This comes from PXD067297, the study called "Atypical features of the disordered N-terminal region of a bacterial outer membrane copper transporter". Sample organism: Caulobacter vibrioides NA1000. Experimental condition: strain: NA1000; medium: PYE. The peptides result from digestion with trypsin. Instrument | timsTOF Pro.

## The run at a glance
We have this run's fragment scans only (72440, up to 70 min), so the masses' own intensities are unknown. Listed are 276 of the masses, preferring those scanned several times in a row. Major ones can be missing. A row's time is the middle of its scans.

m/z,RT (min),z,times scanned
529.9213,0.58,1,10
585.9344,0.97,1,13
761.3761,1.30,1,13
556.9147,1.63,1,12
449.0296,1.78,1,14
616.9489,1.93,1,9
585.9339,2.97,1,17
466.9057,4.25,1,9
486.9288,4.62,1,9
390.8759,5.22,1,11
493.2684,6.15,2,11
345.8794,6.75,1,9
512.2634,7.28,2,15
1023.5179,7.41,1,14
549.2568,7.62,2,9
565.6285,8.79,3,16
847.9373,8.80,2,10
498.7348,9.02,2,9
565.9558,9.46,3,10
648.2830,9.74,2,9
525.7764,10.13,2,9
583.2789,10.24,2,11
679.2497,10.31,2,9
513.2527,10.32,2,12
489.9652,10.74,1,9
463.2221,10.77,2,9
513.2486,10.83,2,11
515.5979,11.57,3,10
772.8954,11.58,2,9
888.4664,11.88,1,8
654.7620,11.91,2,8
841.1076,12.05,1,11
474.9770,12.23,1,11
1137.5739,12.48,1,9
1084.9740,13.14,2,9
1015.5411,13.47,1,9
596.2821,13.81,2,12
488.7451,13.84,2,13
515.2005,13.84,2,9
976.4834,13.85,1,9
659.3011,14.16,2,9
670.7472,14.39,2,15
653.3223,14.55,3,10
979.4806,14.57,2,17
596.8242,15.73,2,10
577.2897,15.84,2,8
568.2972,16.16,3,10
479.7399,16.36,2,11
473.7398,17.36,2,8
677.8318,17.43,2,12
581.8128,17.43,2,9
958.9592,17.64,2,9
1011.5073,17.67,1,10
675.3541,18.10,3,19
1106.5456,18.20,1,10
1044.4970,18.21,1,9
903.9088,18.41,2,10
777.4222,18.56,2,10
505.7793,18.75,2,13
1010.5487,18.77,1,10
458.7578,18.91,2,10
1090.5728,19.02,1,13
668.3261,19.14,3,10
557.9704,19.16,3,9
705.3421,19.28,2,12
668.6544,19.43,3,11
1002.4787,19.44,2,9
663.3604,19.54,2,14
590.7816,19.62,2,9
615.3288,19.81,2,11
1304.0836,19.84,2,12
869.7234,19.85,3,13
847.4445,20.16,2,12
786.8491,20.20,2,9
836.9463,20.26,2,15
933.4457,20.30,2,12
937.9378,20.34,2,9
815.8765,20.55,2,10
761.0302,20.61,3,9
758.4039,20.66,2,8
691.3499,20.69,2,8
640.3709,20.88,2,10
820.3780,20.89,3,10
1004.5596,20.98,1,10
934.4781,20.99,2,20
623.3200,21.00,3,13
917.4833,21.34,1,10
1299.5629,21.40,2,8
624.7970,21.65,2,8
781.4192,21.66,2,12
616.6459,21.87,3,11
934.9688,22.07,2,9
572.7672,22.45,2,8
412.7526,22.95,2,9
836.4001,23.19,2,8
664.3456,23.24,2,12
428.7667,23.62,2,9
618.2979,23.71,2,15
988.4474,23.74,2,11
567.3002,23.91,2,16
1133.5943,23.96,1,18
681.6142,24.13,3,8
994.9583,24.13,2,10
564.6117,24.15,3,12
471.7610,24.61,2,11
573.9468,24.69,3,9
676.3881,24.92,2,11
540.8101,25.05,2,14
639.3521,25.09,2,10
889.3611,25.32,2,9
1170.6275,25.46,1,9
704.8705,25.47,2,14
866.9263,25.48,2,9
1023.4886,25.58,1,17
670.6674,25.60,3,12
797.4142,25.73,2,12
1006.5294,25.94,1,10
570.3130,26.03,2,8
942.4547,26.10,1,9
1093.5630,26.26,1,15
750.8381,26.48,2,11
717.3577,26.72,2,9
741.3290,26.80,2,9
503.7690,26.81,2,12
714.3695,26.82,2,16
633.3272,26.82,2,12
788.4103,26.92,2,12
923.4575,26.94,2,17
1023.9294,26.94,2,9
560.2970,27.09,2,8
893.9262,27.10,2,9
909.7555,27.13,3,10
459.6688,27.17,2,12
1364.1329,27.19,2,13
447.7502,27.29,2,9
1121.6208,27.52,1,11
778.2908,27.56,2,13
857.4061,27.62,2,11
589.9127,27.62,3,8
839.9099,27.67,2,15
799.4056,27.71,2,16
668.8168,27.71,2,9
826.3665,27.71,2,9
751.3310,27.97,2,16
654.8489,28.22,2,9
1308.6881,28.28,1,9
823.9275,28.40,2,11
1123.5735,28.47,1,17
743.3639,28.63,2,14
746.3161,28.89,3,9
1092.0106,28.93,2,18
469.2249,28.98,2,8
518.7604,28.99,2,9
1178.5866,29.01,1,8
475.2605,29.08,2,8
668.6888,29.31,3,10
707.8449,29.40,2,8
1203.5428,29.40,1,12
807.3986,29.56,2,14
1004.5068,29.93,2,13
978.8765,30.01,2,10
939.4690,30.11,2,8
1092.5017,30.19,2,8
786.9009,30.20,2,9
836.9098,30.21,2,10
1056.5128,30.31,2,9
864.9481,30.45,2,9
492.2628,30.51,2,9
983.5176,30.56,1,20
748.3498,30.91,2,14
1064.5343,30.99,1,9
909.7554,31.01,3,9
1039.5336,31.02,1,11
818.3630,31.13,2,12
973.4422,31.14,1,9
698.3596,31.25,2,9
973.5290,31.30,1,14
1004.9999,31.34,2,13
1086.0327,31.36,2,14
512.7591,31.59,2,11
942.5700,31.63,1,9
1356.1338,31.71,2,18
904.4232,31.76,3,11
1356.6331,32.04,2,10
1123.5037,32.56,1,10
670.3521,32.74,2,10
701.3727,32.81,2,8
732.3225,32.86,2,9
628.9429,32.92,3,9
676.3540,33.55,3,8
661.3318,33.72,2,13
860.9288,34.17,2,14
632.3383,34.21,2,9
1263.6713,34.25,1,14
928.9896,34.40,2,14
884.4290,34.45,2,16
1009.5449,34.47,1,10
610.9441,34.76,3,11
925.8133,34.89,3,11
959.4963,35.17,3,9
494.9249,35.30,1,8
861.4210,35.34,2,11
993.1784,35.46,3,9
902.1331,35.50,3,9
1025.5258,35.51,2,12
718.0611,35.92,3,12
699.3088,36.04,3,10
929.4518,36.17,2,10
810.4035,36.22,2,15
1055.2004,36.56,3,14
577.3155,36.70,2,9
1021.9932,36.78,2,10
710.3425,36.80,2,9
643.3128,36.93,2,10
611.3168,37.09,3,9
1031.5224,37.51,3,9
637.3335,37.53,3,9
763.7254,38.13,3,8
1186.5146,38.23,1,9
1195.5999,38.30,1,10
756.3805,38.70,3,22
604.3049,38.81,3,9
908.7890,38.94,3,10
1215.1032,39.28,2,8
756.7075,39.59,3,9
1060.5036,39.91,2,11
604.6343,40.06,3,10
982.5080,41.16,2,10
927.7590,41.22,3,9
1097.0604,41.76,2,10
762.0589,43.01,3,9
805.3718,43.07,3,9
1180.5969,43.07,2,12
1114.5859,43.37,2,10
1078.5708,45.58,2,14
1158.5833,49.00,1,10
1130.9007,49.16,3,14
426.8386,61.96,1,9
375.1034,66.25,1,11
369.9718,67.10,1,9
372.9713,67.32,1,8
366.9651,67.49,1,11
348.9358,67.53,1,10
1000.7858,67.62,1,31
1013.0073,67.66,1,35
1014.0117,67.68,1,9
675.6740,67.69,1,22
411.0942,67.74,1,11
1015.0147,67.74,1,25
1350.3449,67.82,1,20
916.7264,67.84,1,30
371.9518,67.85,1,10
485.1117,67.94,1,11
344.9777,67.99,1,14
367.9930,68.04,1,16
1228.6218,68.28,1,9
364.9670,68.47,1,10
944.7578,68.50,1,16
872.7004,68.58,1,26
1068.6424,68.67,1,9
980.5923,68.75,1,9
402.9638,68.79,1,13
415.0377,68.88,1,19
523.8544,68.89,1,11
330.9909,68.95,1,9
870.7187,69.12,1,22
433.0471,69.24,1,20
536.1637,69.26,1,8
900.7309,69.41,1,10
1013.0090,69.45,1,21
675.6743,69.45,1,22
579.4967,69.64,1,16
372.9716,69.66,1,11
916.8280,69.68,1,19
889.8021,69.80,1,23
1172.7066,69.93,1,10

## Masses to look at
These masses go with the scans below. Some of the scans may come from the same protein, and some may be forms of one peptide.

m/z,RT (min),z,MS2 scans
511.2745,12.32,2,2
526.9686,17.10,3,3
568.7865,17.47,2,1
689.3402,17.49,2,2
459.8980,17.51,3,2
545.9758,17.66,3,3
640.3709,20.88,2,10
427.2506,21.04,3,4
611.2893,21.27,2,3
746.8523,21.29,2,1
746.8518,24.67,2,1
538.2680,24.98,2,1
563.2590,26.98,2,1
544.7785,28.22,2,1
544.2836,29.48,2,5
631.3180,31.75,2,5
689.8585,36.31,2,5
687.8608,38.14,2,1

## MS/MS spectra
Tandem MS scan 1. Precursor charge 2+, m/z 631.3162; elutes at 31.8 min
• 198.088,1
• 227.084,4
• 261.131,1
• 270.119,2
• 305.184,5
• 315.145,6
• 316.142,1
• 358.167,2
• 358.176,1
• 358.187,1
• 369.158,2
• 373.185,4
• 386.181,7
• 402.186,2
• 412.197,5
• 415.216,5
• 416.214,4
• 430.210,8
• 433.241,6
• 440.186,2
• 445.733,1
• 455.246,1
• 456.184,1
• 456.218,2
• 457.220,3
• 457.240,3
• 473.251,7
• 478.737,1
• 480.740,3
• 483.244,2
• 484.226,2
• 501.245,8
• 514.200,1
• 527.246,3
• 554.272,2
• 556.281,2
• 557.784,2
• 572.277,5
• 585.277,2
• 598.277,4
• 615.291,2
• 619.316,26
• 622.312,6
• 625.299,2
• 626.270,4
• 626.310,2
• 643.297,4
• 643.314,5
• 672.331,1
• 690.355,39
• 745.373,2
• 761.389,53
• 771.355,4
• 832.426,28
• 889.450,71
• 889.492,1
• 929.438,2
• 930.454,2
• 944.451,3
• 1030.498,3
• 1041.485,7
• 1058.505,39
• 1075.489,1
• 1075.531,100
Ranking:
- SVWGAAAWQSAK - 0.99
Source protein: TonB-dependent receptor (CCNA_01859, A0A0H3C8C8)
Fragment annotation:
y3: 305.184
internal WQ: 315.145
b3: 373.185
internal AWQ: 386.181
b4-H2O: 412.197
y4-NH3: 416.214
b4: 430.210
y4: 433.241
internal AAWQ: 457.220
a5: 473.251
b5: 501.245
b6-H2O: 554.272
b6: 572.277
y5: 619.316
p-H2O 2+: 622.312
b7-H2O: 625.299
b7: 643.314
y6: 690.355
y7: 761.389
y8: 832.426
y9: 889.450
y10-NH3: 1058.505
y10: 1075.531

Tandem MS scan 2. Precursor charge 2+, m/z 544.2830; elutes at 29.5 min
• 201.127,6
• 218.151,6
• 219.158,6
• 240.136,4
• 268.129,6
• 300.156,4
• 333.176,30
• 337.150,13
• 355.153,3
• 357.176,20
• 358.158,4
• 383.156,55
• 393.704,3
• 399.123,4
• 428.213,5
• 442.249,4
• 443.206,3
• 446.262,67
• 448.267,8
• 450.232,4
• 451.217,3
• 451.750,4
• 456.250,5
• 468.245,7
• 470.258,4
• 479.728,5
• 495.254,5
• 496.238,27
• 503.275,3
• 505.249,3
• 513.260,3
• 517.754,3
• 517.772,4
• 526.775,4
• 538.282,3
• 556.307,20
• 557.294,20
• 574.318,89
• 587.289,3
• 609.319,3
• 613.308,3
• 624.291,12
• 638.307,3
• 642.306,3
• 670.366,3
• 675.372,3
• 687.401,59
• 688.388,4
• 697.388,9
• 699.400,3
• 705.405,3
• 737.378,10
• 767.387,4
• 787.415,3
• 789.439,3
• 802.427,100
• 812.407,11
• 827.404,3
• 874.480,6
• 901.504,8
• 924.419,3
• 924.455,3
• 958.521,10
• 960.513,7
Ranking:
- EGVDLQIDAK - 0.99
Source protein: TonB-dependent receptor (CCNA_01859, A0A0H3C8C8)
Fragment annotation:
y2-NH3: 201.127
y2: 218.151
b3-H2O: 268.129
internal IDA: 300.156
y3: 333.176
internal DLQ: 357.176
b4-H2O: 383.156
internal QIDA: 428.213
y8-H2O 2+: 442.249
y4: 446.262
internal DLQI: 470.258
b5-H2O: 496.238
y5-H2O: 556.307
y5-NH3: 557.294
y5: 574.318
b6-H2O: 624.291
b6: 642.306
y6-NH3: 670.366
y6: 687.401
b7-H2O: 737.378
y7: 802.427
y8: 901.504
b9-NH3: 924.419
y9: 958.521

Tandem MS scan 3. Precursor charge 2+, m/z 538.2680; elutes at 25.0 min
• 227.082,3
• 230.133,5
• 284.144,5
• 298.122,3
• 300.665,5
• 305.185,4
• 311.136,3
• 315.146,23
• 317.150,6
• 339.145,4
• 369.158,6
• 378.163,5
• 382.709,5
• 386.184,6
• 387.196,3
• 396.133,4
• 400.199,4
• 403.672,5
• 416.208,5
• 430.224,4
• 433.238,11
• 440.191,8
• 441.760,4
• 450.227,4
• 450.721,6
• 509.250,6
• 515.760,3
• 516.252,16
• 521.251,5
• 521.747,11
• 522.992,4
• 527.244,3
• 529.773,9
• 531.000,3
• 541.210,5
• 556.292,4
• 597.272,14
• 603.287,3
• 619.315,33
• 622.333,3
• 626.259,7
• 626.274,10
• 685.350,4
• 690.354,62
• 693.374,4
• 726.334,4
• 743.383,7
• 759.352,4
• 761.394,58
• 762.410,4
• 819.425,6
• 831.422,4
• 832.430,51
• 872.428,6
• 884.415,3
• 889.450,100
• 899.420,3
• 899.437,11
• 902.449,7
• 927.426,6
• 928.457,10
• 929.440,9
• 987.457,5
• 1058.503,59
Against scan 1, this peptide measures about 186.10 Da lighter. Shared peaks include that scan's y3, y4, y5, y6, y7, y8 and y9. Shifted by that mass: scan 1's b5 to 315.146 (b3 here), b6 to 386.184 (b4 here).
Ranking:
- WGAAAWQSAK - 0.99
Source protein: TonB-dependent receptor (CCNA_01859, A0A0H3C8C8)
Fragment annotation:
y3: 305.185
b3: 315.146
b4: 386.184
internal AAAW: 400.199
y4-NH3: 416.208
y4: 433.238
y5: 619.315
y6: 690.354
y7-H2O: 743.383
y7: 761.394
y8: 832.430
y9-NH3: 872.428
y9: 889.450
b9: 929.440

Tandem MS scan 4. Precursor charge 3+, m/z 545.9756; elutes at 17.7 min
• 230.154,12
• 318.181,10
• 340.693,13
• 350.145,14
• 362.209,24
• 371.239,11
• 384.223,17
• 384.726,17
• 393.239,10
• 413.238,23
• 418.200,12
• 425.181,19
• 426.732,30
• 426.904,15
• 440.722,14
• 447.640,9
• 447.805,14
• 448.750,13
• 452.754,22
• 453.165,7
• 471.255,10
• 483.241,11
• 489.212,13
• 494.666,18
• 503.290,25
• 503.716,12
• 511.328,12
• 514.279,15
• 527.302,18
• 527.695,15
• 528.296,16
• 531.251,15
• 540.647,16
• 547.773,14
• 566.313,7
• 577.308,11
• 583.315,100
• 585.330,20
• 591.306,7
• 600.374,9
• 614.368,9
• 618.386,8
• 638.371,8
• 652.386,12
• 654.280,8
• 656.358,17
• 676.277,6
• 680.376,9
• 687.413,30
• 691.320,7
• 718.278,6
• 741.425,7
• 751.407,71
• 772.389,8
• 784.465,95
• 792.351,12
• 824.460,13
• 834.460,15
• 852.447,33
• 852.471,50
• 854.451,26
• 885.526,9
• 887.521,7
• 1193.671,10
Ranking:
- IRTPDPATPALK(+57.02)GNK - 0.70
- something else - 0.30
Source protein: TonB-dependent receptor (CCNA_01859, A0A0H3C8C8), if the peptide is right
Fragment annotation:
y3: 318.181
b6 2+: 340.693
b3: 371.239
y7-NH3 2+: 384.223
b8 2+: 426.732
y4: 503.290
y10 2+: 527.302
b5: 583.315
b6: 680.376
y6: 687.413
b7: 751.407
y7: 784.465
a8: 824.460
b8-H2O: 834.460
b8: 852.447
y8: 885.526

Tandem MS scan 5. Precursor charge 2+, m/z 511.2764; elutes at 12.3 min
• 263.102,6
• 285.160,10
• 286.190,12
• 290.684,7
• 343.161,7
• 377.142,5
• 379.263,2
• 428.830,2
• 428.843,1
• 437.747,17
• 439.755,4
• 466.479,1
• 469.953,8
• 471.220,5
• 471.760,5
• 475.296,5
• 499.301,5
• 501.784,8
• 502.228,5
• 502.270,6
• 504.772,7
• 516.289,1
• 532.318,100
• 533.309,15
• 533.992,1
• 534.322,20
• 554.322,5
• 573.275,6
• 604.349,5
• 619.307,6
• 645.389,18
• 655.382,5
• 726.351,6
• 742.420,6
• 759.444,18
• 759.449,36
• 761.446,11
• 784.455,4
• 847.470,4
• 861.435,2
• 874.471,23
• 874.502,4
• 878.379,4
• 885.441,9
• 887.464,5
Ranking:
- FDNLGATKR - 0.98
Source protein: TonB-dependent receptor (CCNA_01859, A0A0H3C8C8)
Fragment annotation:
b2: 263.102
y2-NH3: 286.190
internal DNL: 343.161
b3: 377.142
y8 2+: 437.747
y4: 475.296
p-H2O 2+: 502.270
y5: 532.318
y7-NH3: 742.420
y7: 759.449
y8: 874.471

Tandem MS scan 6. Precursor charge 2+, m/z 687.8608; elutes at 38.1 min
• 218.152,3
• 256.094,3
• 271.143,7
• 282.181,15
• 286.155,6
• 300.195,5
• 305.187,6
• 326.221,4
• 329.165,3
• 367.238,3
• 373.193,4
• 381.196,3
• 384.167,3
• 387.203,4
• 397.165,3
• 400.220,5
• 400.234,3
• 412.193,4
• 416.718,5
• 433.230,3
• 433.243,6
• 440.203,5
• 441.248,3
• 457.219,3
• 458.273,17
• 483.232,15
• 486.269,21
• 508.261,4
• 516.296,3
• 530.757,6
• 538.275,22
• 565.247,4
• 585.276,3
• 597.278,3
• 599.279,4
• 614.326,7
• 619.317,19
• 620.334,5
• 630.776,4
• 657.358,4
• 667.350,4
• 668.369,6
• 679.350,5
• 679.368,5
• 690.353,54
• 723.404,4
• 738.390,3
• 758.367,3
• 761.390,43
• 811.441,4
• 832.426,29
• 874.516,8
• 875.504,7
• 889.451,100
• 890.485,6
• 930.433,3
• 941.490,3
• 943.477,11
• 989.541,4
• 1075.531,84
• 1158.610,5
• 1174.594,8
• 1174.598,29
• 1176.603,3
Relative to scan 1, the neutral mass is about 113.09 Da heavier. Recurring here: scan 1's y3, y4, y5, y6, y7, y8, y9 and y10. Shifted by that mass: scan 1's b3 to 486.269 (b4 here), b5 to 614.326 (b6 here).
Ranking:
- LSVWGAAAWQSAK - 0.99
Source protein: TonB-dependent receptor (CCNA_01859, A0A0H3C8C8)
Fragment annotation:
y2: 218.152
b3-H2O: 282.181
internal VW: 286.155
b3: 300.195
y3: 305.187
y7 2+: 381.196
y8 2+: 416.718
y4: 433.243
internal AAWQ: 457.219
a4: 458.273
b4: 486.269
y10 2+: 538.275
b6: 614.326
y5: 619.317
b7-H2O: 667.350
p-NH3 2+: 679.350
y6: 690.353
b8-H2O: 738.390
y7: 761.390
y8: 832.426
y9: 889.451
y10: 1075.531
y11: 1174.598

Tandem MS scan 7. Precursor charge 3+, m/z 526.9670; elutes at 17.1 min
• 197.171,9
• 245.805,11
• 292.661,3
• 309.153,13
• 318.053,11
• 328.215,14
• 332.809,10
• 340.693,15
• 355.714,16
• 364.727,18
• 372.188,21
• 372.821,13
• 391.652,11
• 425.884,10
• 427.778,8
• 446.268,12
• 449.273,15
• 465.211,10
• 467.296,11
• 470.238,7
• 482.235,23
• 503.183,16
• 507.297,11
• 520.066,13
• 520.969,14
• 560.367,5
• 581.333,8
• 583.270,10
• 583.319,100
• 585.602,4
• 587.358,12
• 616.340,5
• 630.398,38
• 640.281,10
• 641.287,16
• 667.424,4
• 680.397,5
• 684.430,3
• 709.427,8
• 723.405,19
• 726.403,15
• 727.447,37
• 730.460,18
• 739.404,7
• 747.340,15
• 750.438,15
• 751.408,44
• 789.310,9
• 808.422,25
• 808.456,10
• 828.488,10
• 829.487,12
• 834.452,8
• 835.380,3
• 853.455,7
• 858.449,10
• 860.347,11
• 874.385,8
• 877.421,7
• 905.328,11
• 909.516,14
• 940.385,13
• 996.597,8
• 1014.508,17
Ranking:
- IRTPDPATPALKGNK - 0.90
Source protein: TonB-dependent receptor (CCNA_01859, A0A0H3C8C8)
Fragment annotation:
b6 2+: 340.693
y7-NH3 2+: 355.714
y4: 446.268
internal PALKG: 467.296
internal RTPD: 470.238
p-H2O 3+: 520.969
b5: 583.319
y6: 630.398
y7: 727.447
b7: 751.408
y8: 828.488
b8-H2O: 834.452
y10: 996.597

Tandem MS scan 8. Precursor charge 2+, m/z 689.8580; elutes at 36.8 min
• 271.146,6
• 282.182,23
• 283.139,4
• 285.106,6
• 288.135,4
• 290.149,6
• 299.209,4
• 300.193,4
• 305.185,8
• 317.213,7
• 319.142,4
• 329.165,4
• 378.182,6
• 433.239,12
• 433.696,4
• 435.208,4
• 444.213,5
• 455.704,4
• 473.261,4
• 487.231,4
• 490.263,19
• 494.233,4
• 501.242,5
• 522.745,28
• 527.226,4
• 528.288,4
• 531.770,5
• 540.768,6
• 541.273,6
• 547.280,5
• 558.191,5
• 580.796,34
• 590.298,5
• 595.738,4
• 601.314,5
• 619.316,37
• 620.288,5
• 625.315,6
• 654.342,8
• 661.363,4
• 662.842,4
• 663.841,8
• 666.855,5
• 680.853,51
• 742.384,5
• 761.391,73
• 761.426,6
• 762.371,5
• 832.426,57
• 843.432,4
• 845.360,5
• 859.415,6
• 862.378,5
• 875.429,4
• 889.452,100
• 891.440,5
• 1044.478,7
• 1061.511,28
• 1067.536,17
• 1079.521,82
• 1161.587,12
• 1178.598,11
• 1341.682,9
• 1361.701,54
Against scan 6, the neutral mass is about 3.99 Da heavier. Shared peaks include that scan's b3, y3, y4, y5, y7, y8 and y9. Moved by the same mass: that scan's b4 to 490.263, y10 to 1079.521, y11 to 1178.598.
Ranking:
- LSVW(+3.99)GAAAWQSAK - 0.90
Source protein: TonB-dependent receptor (CCNA_01859, A0A0H3C8C8)
Fragment annotation:
b3-H2O: 282.182
internal VW(+3.99): 290.149
b3: 300.193
y3: 305.185
internal W(+3.99)GA: 319.142
y4: 433.239
b4: 490.263
b5: 547.280
y11-H2O 2+: 580.796
y5-H2O: 601.314
y5: 619.316
p-H2O 2+: 680.853
b8-H2O: 742.384
y7: 761.391
y8: 832.426
y9: 889.452
y10-H2O: 1061.511
y10: 1079.521
b11: 1161.587
y11: 1178.598

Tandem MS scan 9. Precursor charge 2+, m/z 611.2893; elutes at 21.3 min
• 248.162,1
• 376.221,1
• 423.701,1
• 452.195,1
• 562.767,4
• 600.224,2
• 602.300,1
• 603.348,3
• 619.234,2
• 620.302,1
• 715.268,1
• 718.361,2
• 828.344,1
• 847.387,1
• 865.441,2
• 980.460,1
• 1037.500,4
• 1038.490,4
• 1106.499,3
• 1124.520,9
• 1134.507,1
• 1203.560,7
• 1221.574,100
Ranking:
- PSGDFDNLGATK - 0.99
Source protein: TonB-dependent receptor (CCNA_01859, A0A0H3C8C8)
Fragment annotation:
y2: 248.162
y4: 376.221
y11 2+: 562.767
y6: 603.348
b6: 619.234
b7-H2O: 715.268
y7: 718.361
b8-H2O: 828.344
y8: 865.441
y9: 980.460
y10: 1037.500
y11-H2O: 1106.499
y11: 1124.520
p: 1221.574

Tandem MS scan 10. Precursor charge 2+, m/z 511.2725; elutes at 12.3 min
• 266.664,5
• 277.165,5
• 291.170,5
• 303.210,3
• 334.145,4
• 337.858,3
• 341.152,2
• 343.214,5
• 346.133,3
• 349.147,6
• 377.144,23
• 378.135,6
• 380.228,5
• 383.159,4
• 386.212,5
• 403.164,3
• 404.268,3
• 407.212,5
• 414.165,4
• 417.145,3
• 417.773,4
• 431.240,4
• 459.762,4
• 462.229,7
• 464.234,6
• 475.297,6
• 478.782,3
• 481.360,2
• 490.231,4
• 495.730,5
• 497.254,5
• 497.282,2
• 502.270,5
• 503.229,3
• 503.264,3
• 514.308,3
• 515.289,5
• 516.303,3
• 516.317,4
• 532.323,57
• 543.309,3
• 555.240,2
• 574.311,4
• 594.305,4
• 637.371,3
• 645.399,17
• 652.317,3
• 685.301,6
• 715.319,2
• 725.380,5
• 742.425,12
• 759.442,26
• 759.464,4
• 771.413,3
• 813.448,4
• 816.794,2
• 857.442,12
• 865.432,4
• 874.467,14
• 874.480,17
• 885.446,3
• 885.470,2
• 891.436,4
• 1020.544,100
Same precursor as scan 5 and at about the same time. Shared peaks include that scan's b3, y4, y5, y7 and y8.
Ranking:
- FDNLGATKR - 0.99
Source protein: TonB-dependent receptor (CCNA_01859, A0A0H3C8C8)
Fragment annotation:
y5 2+: 266.664
y2: 303.210
a3: 349.147
b3: 377.144
y7 2+: 380.228
y3: 404.268
y4: 475.297
b4: 490.231
p-H2O 2+: 502.270
y5-H2O: 514.308
y5-NH3: 515.289
y5: 532.323
y6: 645.399
y7-NH3: 742.425
y7: 759.442
y8-NH3: 857.442
y8: 874.480

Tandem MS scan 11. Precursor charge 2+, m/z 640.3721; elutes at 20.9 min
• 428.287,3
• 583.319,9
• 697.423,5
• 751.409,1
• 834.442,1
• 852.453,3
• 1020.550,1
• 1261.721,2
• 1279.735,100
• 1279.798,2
Relative to scan 7, this peptide measures about 299.15 Da lighter. The peaks in common include scan 7's b5 and b7. Moved by the same mass: that scan's y7 to 428.287 (y4 here).
Ranking:
- IRTPDPATPALK - 0.90
Source protein: TonB-dependent receptor (CCNA_01859, A0A0H3C8C8)
Fragment annotation:
y4: 428.287
b5: 583.319
y7: 697.423
b7: 751.409
b8-H2O: 834.442
b8: 852.453
b10: 1020.550
p: 1279.735

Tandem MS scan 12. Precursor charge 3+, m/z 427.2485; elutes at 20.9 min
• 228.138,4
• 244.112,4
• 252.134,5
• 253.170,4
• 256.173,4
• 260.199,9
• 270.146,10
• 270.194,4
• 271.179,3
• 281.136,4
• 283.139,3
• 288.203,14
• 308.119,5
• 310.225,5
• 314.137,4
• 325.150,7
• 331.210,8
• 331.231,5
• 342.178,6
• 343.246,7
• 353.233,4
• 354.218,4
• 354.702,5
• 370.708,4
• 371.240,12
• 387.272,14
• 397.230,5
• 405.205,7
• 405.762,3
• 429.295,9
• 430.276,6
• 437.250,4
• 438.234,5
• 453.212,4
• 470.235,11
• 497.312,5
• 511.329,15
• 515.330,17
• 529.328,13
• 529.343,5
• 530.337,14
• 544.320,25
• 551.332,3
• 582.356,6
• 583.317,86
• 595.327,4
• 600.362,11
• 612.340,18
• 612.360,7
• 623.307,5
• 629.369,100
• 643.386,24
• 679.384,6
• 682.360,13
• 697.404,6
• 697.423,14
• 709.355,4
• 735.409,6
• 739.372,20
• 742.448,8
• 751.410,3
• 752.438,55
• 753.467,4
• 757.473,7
The same neutral mass as scan 11, in a different charge state and at about the same time. Shared peaks include that scan's b5, b7 and y7.
Ranking:
- IRTPDPATPALK - 0.99
Source protein: TonB-dependent receptor (CCNA_01859, A0A0H3C8C8)
Fragment annotation:
internal PAT-H2O: 252.134
b2-NH3: 253.170
y2: 260.199
internal PAT: 270.146
b2: 270.194
y3: 331.231
a3: 343.246
b3-H2O: 353.233
b3-NH3: 354.218
b3: 371.240
internal PATPA: 438.234
internal RTPD: 470.235
y5-H2O: 511.329
y5: 529.328
y6-H2O: 582.356
b5: 583.317
y6: 600.362
y7: 697.423
b7: 751.410

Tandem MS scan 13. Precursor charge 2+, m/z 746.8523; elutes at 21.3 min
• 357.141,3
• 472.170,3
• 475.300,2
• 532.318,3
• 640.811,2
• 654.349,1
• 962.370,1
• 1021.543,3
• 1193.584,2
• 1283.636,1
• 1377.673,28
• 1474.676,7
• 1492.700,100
Ranking:
- DPSGDFDNLGATKR - 0.99
Source protein: TonB-dependent receptor (CCNA_01859, A0A0H3C8C8)
Fragment annotation:
b4: 357.141
b5: 472.170
y4: 475.300
y5: 532.318
y12 2+: 640.811
y9: 1021.543
y11: 1193.584
y13: 1377.673
p: 1492.700

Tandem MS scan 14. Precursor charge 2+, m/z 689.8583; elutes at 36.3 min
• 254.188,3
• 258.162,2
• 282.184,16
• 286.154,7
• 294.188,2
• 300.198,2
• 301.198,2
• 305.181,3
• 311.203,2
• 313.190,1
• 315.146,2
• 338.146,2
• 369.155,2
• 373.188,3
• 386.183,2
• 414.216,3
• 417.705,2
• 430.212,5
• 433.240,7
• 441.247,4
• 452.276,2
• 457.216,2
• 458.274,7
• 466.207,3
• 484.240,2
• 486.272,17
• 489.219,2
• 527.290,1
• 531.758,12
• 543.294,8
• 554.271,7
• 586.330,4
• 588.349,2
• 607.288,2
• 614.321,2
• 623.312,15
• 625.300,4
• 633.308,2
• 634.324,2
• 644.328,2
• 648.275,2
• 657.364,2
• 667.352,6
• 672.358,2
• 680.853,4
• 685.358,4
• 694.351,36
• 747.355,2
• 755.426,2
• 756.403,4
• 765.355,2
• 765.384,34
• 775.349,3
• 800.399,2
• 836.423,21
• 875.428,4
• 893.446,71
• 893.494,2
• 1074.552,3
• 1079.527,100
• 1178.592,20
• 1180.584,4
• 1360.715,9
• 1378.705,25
The same precursor as scan 8 and at about the same time. A modification may sit on another residue here, which would move the fragments between the two sites. The peaks in common include that scan's y3, y4, y10 and y11.
Ranking:
- LSVWGAAAW(+3.99)QSAK - 0.90
Source protein: TonB-dependent receptor (CCNA_01859, A0A0H3C8C8)
Fragment annotation:
internal VW-CO: 258.162
b3-H2O: 282.184
internal VW: 286.154
y3: 305.181
internal WGA: 315.146
internal SVW: 373.188
internal WGAA: 386.183
internal VWGA: 414.216
y4: 433.240
a4: 458.274
b4: 486.272
y10-NH3 2+: 531.758
b5: 543.294
a6: 586.330
b6: 614.321
y5: 623.312
y12 2+: 633.308
b7-H2O: 667.352
p-H2O 2+: 680.853
b7: 685.358
y6: 694.351
b8: 756.403
y7: 765.384
y8: 836.423
y9-H2O: 875.428
y9: 893.446
y10: 1079.527
y11: 1178.592
p: 1378.705

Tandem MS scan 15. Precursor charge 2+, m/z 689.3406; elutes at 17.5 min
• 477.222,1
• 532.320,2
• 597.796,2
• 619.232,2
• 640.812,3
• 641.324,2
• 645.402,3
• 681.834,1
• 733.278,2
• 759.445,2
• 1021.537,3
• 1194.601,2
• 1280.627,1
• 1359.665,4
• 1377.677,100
Relative to scan 13, this peptide measures about 115.02 Da lighter. Shared peaks include that scan's y5, y9 and y12 2+.
Ranking:
- PSGDFDNLGATKR - 0.90
Source protein: TonB-dependent receptor (CCNA_01859, A0A0H3C8C8)
Fragment annotation:
y5: 532.320
b6: 619.232
y12 2+: 640.812
y6: 645.402
b7: 733.278
y7: 759.445
y9: 1021.537
y12: 1280.627
p: 1377.677

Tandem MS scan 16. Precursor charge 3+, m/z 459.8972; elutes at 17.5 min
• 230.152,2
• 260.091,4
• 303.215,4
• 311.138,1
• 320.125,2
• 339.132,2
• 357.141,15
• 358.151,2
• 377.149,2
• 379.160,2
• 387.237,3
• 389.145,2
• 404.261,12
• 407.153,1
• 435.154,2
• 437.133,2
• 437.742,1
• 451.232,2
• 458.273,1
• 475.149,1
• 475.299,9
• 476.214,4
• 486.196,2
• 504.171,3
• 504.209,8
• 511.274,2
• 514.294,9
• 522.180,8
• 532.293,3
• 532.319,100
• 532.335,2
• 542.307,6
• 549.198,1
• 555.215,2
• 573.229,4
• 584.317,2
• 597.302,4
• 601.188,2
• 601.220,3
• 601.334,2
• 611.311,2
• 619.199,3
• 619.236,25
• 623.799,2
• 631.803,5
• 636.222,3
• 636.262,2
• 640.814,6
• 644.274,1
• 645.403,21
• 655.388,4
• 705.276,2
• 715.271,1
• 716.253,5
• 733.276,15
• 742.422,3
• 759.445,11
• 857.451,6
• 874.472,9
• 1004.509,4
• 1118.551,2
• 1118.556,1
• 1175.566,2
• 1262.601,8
The same neutral mass as scan 15, in a different charge state and at about the same time. The peaks in common include scan 15's b6, b7, y5, y6, y7 and y12 2+.
Ranking:
- PSGDFDNLGATKR - 0.99
Source protein: TonB-dependent receptor (CCNA_01859, A0A0H3C8C8)
Fragment annotation:
internal TK: 230.152
y2: 303.215
internal GDF: 320.125
b4-H2O: 339.132
b4: 357.141
y3-NH3: 387.237
y3: 404.261
internal SGDF: 407.153
internal GDFD: 435.154
y8 2+: 437.742
y4-NH3: 458.273
y4: 475.299
a5: 476.214
b5-H2O: 486.196
b5: 504.209
y9 2+: 511.274
y5: 532.319
y11 2+: 597.302
b6-H2O: 601.220
b6: 619.236
y12-H2O 2+: 631.803
y12 2+: 640.814
y6: 645.403
b7-H2O: 715.271
b7-NH3: 716.253
b7: 733.276
y7-NH3: 742.422
y7: 759.445
y8-NH3: 857.451
y8: 874.472
y9-NH3: 1004.509
y10-H2O: 1118.556
y11-H2O: 1175.566
y12-H2O: 1262.601

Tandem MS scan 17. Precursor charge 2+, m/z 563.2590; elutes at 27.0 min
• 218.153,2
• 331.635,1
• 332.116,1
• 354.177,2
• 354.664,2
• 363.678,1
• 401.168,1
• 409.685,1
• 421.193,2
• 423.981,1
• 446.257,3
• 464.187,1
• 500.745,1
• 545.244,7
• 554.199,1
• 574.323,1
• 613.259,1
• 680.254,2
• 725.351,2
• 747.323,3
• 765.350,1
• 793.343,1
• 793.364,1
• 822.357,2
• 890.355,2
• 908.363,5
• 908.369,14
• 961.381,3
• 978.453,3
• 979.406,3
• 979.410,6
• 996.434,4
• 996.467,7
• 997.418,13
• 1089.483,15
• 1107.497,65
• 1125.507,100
Ranking: no confident match

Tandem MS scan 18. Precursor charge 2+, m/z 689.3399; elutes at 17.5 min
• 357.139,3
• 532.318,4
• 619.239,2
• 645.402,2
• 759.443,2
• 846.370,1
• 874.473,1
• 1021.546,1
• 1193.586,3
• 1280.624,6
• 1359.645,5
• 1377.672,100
The same precursor as scan 15 and at about the same time. Shared peaks include that scan's b6, y5, y6, y7, y9 and y12.
Ranking:
- PSGDFDNLGATKR - 0.99
Source protein: TonB-dependent receptor (CCNA_01859, A0A0H3C8C8)
Fragment annotation:
b4: 357.139
y5: 532.318
b6: 619.239
y6: 645.402
y7: 759.443
b8: 846.370
y8: 874.473
y9: 1021.546
y11: 1193.586
y12: 1280.624
p: 1377.672

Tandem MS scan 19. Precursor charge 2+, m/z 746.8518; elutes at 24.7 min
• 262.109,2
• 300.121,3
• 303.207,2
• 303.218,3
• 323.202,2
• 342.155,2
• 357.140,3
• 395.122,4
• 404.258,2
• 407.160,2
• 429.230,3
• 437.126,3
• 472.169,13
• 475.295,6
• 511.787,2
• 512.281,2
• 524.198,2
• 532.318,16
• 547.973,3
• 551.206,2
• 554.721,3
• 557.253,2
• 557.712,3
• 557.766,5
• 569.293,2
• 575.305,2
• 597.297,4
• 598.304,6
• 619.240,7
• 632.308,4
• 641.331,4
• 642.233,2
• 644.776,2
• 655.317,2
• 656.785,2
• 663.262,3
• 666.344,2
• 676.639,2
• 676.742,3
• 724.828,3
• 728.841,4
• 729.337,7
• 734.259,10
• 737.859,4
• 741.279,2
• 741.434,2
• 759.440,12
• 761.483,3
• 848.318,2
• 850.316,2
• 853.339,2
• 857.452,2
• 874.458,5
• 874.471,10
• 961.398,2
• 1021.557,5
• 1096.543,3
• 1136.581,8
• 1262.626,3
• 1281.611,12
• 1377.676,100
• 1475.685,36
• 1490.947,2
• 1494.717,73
Same precursor as scan 13, but 3 min later. Recurring here: scan 13's b4, b5, y4, y5, y9 and y13.
Ranking:
- DPSGDFDNLGATKR - 0.99
Source protein: TonB-dependent receptor (CCNA_01859, A0A0H3C8C8)
Fragment annotation:
b3: 300.121
y2: 303.218
b4: 357.140
y3: 404.258
y8-NH3 2+: 429.230
b5: 472.169
y4: 475.295
y5: 532.318
y11 2+: 597.297
b6: 619.240
y12-NH3 2+: 632.308
b7: 734.259
p-H2O 2+: 737.859
y7-H2O: 741.434
y7: 759.440
b8: 848.318
y8-NH3: 857.452
y8: 874.471
b9: 961.398
y9: 1021.557
y10: 1136.581
y12-H2O: 1262.626
y13: 1377.676

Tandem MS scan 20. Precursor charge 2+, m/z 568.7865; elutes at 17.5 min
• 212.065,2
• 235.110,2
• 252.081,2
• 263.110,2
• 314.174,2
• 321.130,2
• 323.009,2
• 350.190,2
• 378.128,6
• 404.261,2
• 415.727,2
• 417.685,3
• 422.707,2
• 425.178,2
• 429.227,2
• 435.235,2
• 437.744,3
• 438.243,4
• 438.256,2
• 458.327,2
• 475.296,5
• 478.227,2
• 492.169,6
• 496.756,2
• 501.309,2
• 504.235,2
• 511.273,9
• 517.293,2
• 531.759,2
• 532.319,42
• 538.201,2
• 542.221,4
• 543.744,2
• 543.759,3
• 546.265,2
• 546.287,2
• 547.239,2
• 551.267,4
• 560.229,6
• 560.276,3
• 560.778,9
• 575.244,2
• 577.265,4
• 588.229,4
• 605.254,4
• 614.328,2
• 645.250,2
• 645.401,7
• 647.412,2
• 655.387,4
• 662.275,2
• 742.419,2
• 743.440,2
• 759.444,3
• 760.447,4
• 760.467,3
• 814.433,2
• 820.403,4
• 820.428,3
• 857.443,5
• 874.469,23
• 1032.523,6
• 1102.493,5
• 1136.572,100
Compared with scan 5, the neutral mass is about 115.02 Da heavier. The peaks in common include that scan's y4, y5, y7, y8 and y8 2+. Moved by the same mass: that scan's b2 to 378.128 (b3 here), b3 to 492.169 (b4 here).
Ranking:
- DFDNLGATKR - 0.99
Source protein: TonB-dependent receptor (CCNA_01859, A0A0H3C8C8)
Fragment annotation:
a2: 235.110
b3: 378.128
y3: 404.261
y8-NH3 2+: 429.227
y8 2+: 437.744
y4: 475.296
b4: 492.169
y9 2+: 511.273
y5: 532.319
p-NH3 2+: 560.276
b5-NH3: 588.229
b5: 605.254
b6-NH3: 645.250
y6: 645.401
b6: 662.275
y7-NH3: 742.419
y7: 759.444
y8-NH3: 857.443
y8: 874.469
p: 1136.572

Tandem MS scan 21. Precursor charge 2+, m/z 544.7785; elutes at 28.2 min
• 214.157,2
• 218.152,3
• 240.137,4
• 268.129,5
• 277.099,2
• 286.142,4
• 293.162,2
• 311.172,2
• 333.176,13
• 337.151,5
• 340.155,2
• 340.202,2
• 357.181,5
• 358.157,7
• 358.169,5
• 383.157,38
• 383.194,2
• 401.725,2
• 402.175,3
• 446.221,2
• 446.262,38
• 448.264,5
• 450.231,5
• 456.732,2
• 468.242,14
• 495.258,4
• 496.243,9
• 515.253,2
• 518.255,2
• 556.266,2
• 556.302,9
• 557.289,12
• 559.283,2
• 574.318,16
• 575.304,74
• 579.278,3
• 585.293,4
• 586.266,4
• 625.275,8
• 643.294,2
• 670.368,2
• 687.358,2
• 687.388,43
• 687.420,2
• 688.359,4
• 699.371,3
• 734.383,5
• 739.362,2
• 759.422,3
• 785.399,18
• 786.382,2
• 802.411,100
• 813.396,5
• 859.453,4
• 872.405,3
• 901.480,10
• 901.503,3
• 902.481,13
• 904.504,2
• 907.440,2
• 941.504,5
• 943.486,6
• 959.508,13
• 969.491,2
Against scan 2, the neutral mass is about 0.99 Da heavier. The peaks in common include that scan's y2, y3 and y4. Moved by the same mass: scan 2's b6 to 643.294, y5 to 575.304, y8 to 902.481, y9 to 959.508.
Ranking:
- EGVDLQ(+0.98)IDAK - 0.99
Source protein: TonB-dependent receptor (CCNA_01859, A0A0H3C8C8)
Fragment annotation:
y2: 218.152
b3-H2O: 268.129
b3: 286.142
y3: 333.176
b4-H2O: 383.157
y4: 446.262
b5-H2O: 496.243
y5-H2O: 557.289
y5: 575.304
b6-H2O: 625.275
b6: 643.294
y6-H2O: 670.368
b7-NH3: 739.362
y7-H2O: 785.399
y7-NH3: 786.382
y8: 902.481
y9-H2O: 941.504
y9: 959.508

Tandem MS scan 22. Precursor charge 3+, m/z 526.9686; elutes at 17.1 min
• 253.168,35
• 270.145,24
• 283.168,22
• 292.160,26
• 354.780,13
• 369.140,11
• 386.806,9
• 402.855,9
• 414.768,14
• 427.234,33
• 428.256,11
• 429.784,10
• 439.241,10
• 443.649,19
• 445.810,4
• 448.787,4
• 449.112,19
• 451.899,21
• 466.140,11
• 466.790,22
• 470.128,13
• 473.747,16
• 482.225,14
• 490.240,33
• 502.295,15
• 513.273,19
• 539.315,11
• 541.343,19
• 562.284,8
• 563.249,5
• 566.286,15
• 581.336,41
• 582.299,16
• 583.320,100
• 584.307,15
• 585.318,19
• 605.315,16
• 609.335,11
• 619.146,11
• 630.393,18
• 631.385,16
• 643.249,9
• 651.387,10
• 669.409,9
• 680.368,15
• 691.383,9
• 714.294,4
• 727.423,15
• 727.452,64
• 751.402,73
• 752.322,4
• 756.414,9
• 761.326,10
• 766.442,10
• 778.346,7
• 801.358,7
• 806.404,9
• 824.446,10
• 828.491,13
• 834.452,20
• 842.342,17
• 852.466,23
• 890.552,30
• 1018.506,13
The same precursor as scan 7 and at about the same time. The peaks in common include scan 7's b5, b7, y6, y7 and y8.
Ranking:
- IRTPDPATPALKGNK - 0.90
Source protein: TonB-dependent receptor (CCNA_01859, A0A0H3C8C8)
Fragment annotation:
b2-NH3: 253.168
internal PAT: 270.145
b5 2+: 292.160
internal PDPAT: 482.225
b5-NH3: 566.286
internal PALKGN: 581.336
b5: 583.320
y6: 630.393
b6: 680.368
y7: 727.452
b7: 751.402
y8: 828.491
b8-H2O: 834.452
b8: 852.466

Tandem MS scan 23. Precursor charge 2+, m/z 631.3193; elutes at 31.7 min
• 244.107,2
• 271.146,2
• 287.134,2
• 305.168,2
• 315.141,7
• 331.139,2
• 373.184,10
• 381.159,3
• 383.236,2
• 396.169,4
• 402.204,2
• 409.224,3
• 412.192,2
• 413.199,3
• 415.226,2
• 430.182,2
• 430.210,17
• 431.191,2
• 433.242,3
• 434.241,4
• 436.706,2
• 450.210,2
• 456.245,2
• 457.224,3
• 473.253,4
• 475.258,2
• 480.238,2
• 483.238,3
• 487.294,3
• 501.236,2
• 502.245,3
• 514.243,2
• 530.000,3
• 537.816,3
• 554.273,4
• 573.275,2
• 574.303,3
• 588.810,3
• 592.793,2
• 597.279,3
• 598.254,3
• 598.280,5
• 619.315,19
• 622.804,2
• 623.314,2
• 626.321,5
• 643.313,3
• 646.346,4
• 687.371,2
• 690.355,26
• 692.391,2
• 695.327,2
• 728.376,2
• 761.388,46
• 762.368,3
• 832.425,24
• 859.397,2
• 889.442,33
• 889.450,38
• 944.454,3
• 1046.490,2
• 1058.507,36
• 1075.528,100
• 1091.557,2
Same precursor as scan 1 and at about the same time. The peaks in common include that scan's b7, y4, y5, y6, y7, y8, y9 and y10.
Ranking:
- SVWGAAAWQSAK - 0.99
Source protein: TonB-dependent receptor (CCNA_01859, A0A0H3C8C8)
Fragment annotation:
internal WG: 244.107
internal QSA: 287.134
internal WQ: 315.141
b3: 373.184
b4-H2O: 412.192
y4-H2O: 415.226
b4: 430.210
y4: 433.242
y9-NH3 2+: 436.706
b5-H2O: 483.238
b5: 501.236
b6-H2O: 554.273
y5: 619.315
p-NH3 2+: 622.804
b7: 643.313
y6: 690.355
y7: 761.388
y8: 832.425
y9: 889.450
y10-NH3: 1058.507
y10: 1075.528

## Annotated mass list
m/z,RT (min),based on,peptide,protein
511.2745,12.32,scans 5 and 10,FDNLGATKR,TonB-dependent receptor (A0A0H3C8C8)
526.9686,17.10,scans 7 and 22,IRTPDPATPALKGNK,TonB-dependent receptor (A0A0H3C8C8)
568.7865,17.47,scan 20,DFDNLGATKR,TonB-dependent receptor (A0A0H3C8C8)
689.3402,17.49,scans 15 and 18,PSGDFDNLGATKR,TonB-dependent receptor (A0A0H3C8C8)
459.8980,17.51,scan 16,PSGDFDNLGATKR,TonB-dependent receptor (A0A0H3C8C8)
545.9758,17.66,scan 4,IRTPDPATPALK(+57.02)GNK (uncertain),"TonB-dependent receptor (A0A0H3C8C8), if the peptide is right"
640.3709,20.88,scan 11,IRTPDPATPALK,TonB-dependent receptor (A0A0H3C8C8)
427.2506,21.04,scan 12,IRTPDPATPALK,TonB-dependent receptor (A0A0H3C8C8)
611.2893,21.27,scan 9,PSGDFDNLGATK,TonB-dependent receptor (A0A0H3C8C8)
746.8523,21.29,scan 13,DPSGDFDNLGATKR,TonB-dependent receptor (A0A0H3C8C8)
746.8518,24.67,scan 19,DPSGDFDNLGATKR,TonB-dependent receptor (A0A0H3C8C8)
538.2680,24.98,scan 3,WGAAAWQSAK,TonB-dependent receptor (A0A0H3C8C8)
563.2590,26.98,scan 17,unknown,-
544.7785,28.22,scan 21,EGVDLQ(+0.98)IDAK,TonB-dependent receptor (A0A0H3C8C8)
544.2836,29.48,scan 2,EGVDLQIDAK,TonB-dependent receptor (A0A0H3C8C8)
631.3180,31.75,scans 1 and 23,SVWGAAAWQSAK,TonB-dependent receptor (A0A0H3C8C8)
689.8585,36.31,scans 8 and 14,LSVW(+3.99)GAAAWQSAK,TonB-dependent receptor (A0A0H3C8C8)
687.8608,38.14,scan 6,LSVWGAAAWQSAK,TonB-dependent receptor (A0A0H3C8C8)

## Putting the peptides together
- Scans 1, 2, 3, 5, 6, 7, 8, 9, 10, 11, 12, 13, 14, 15, 16, 18, 19, 20, 21, 22 and 23: 11 peptides of TonB-dependent receptor (CCNA_01859, A0A0H3C8C8). These scans cover residues 518-541 and 546-573 of its 677 residues. Scan 4 may belong here too.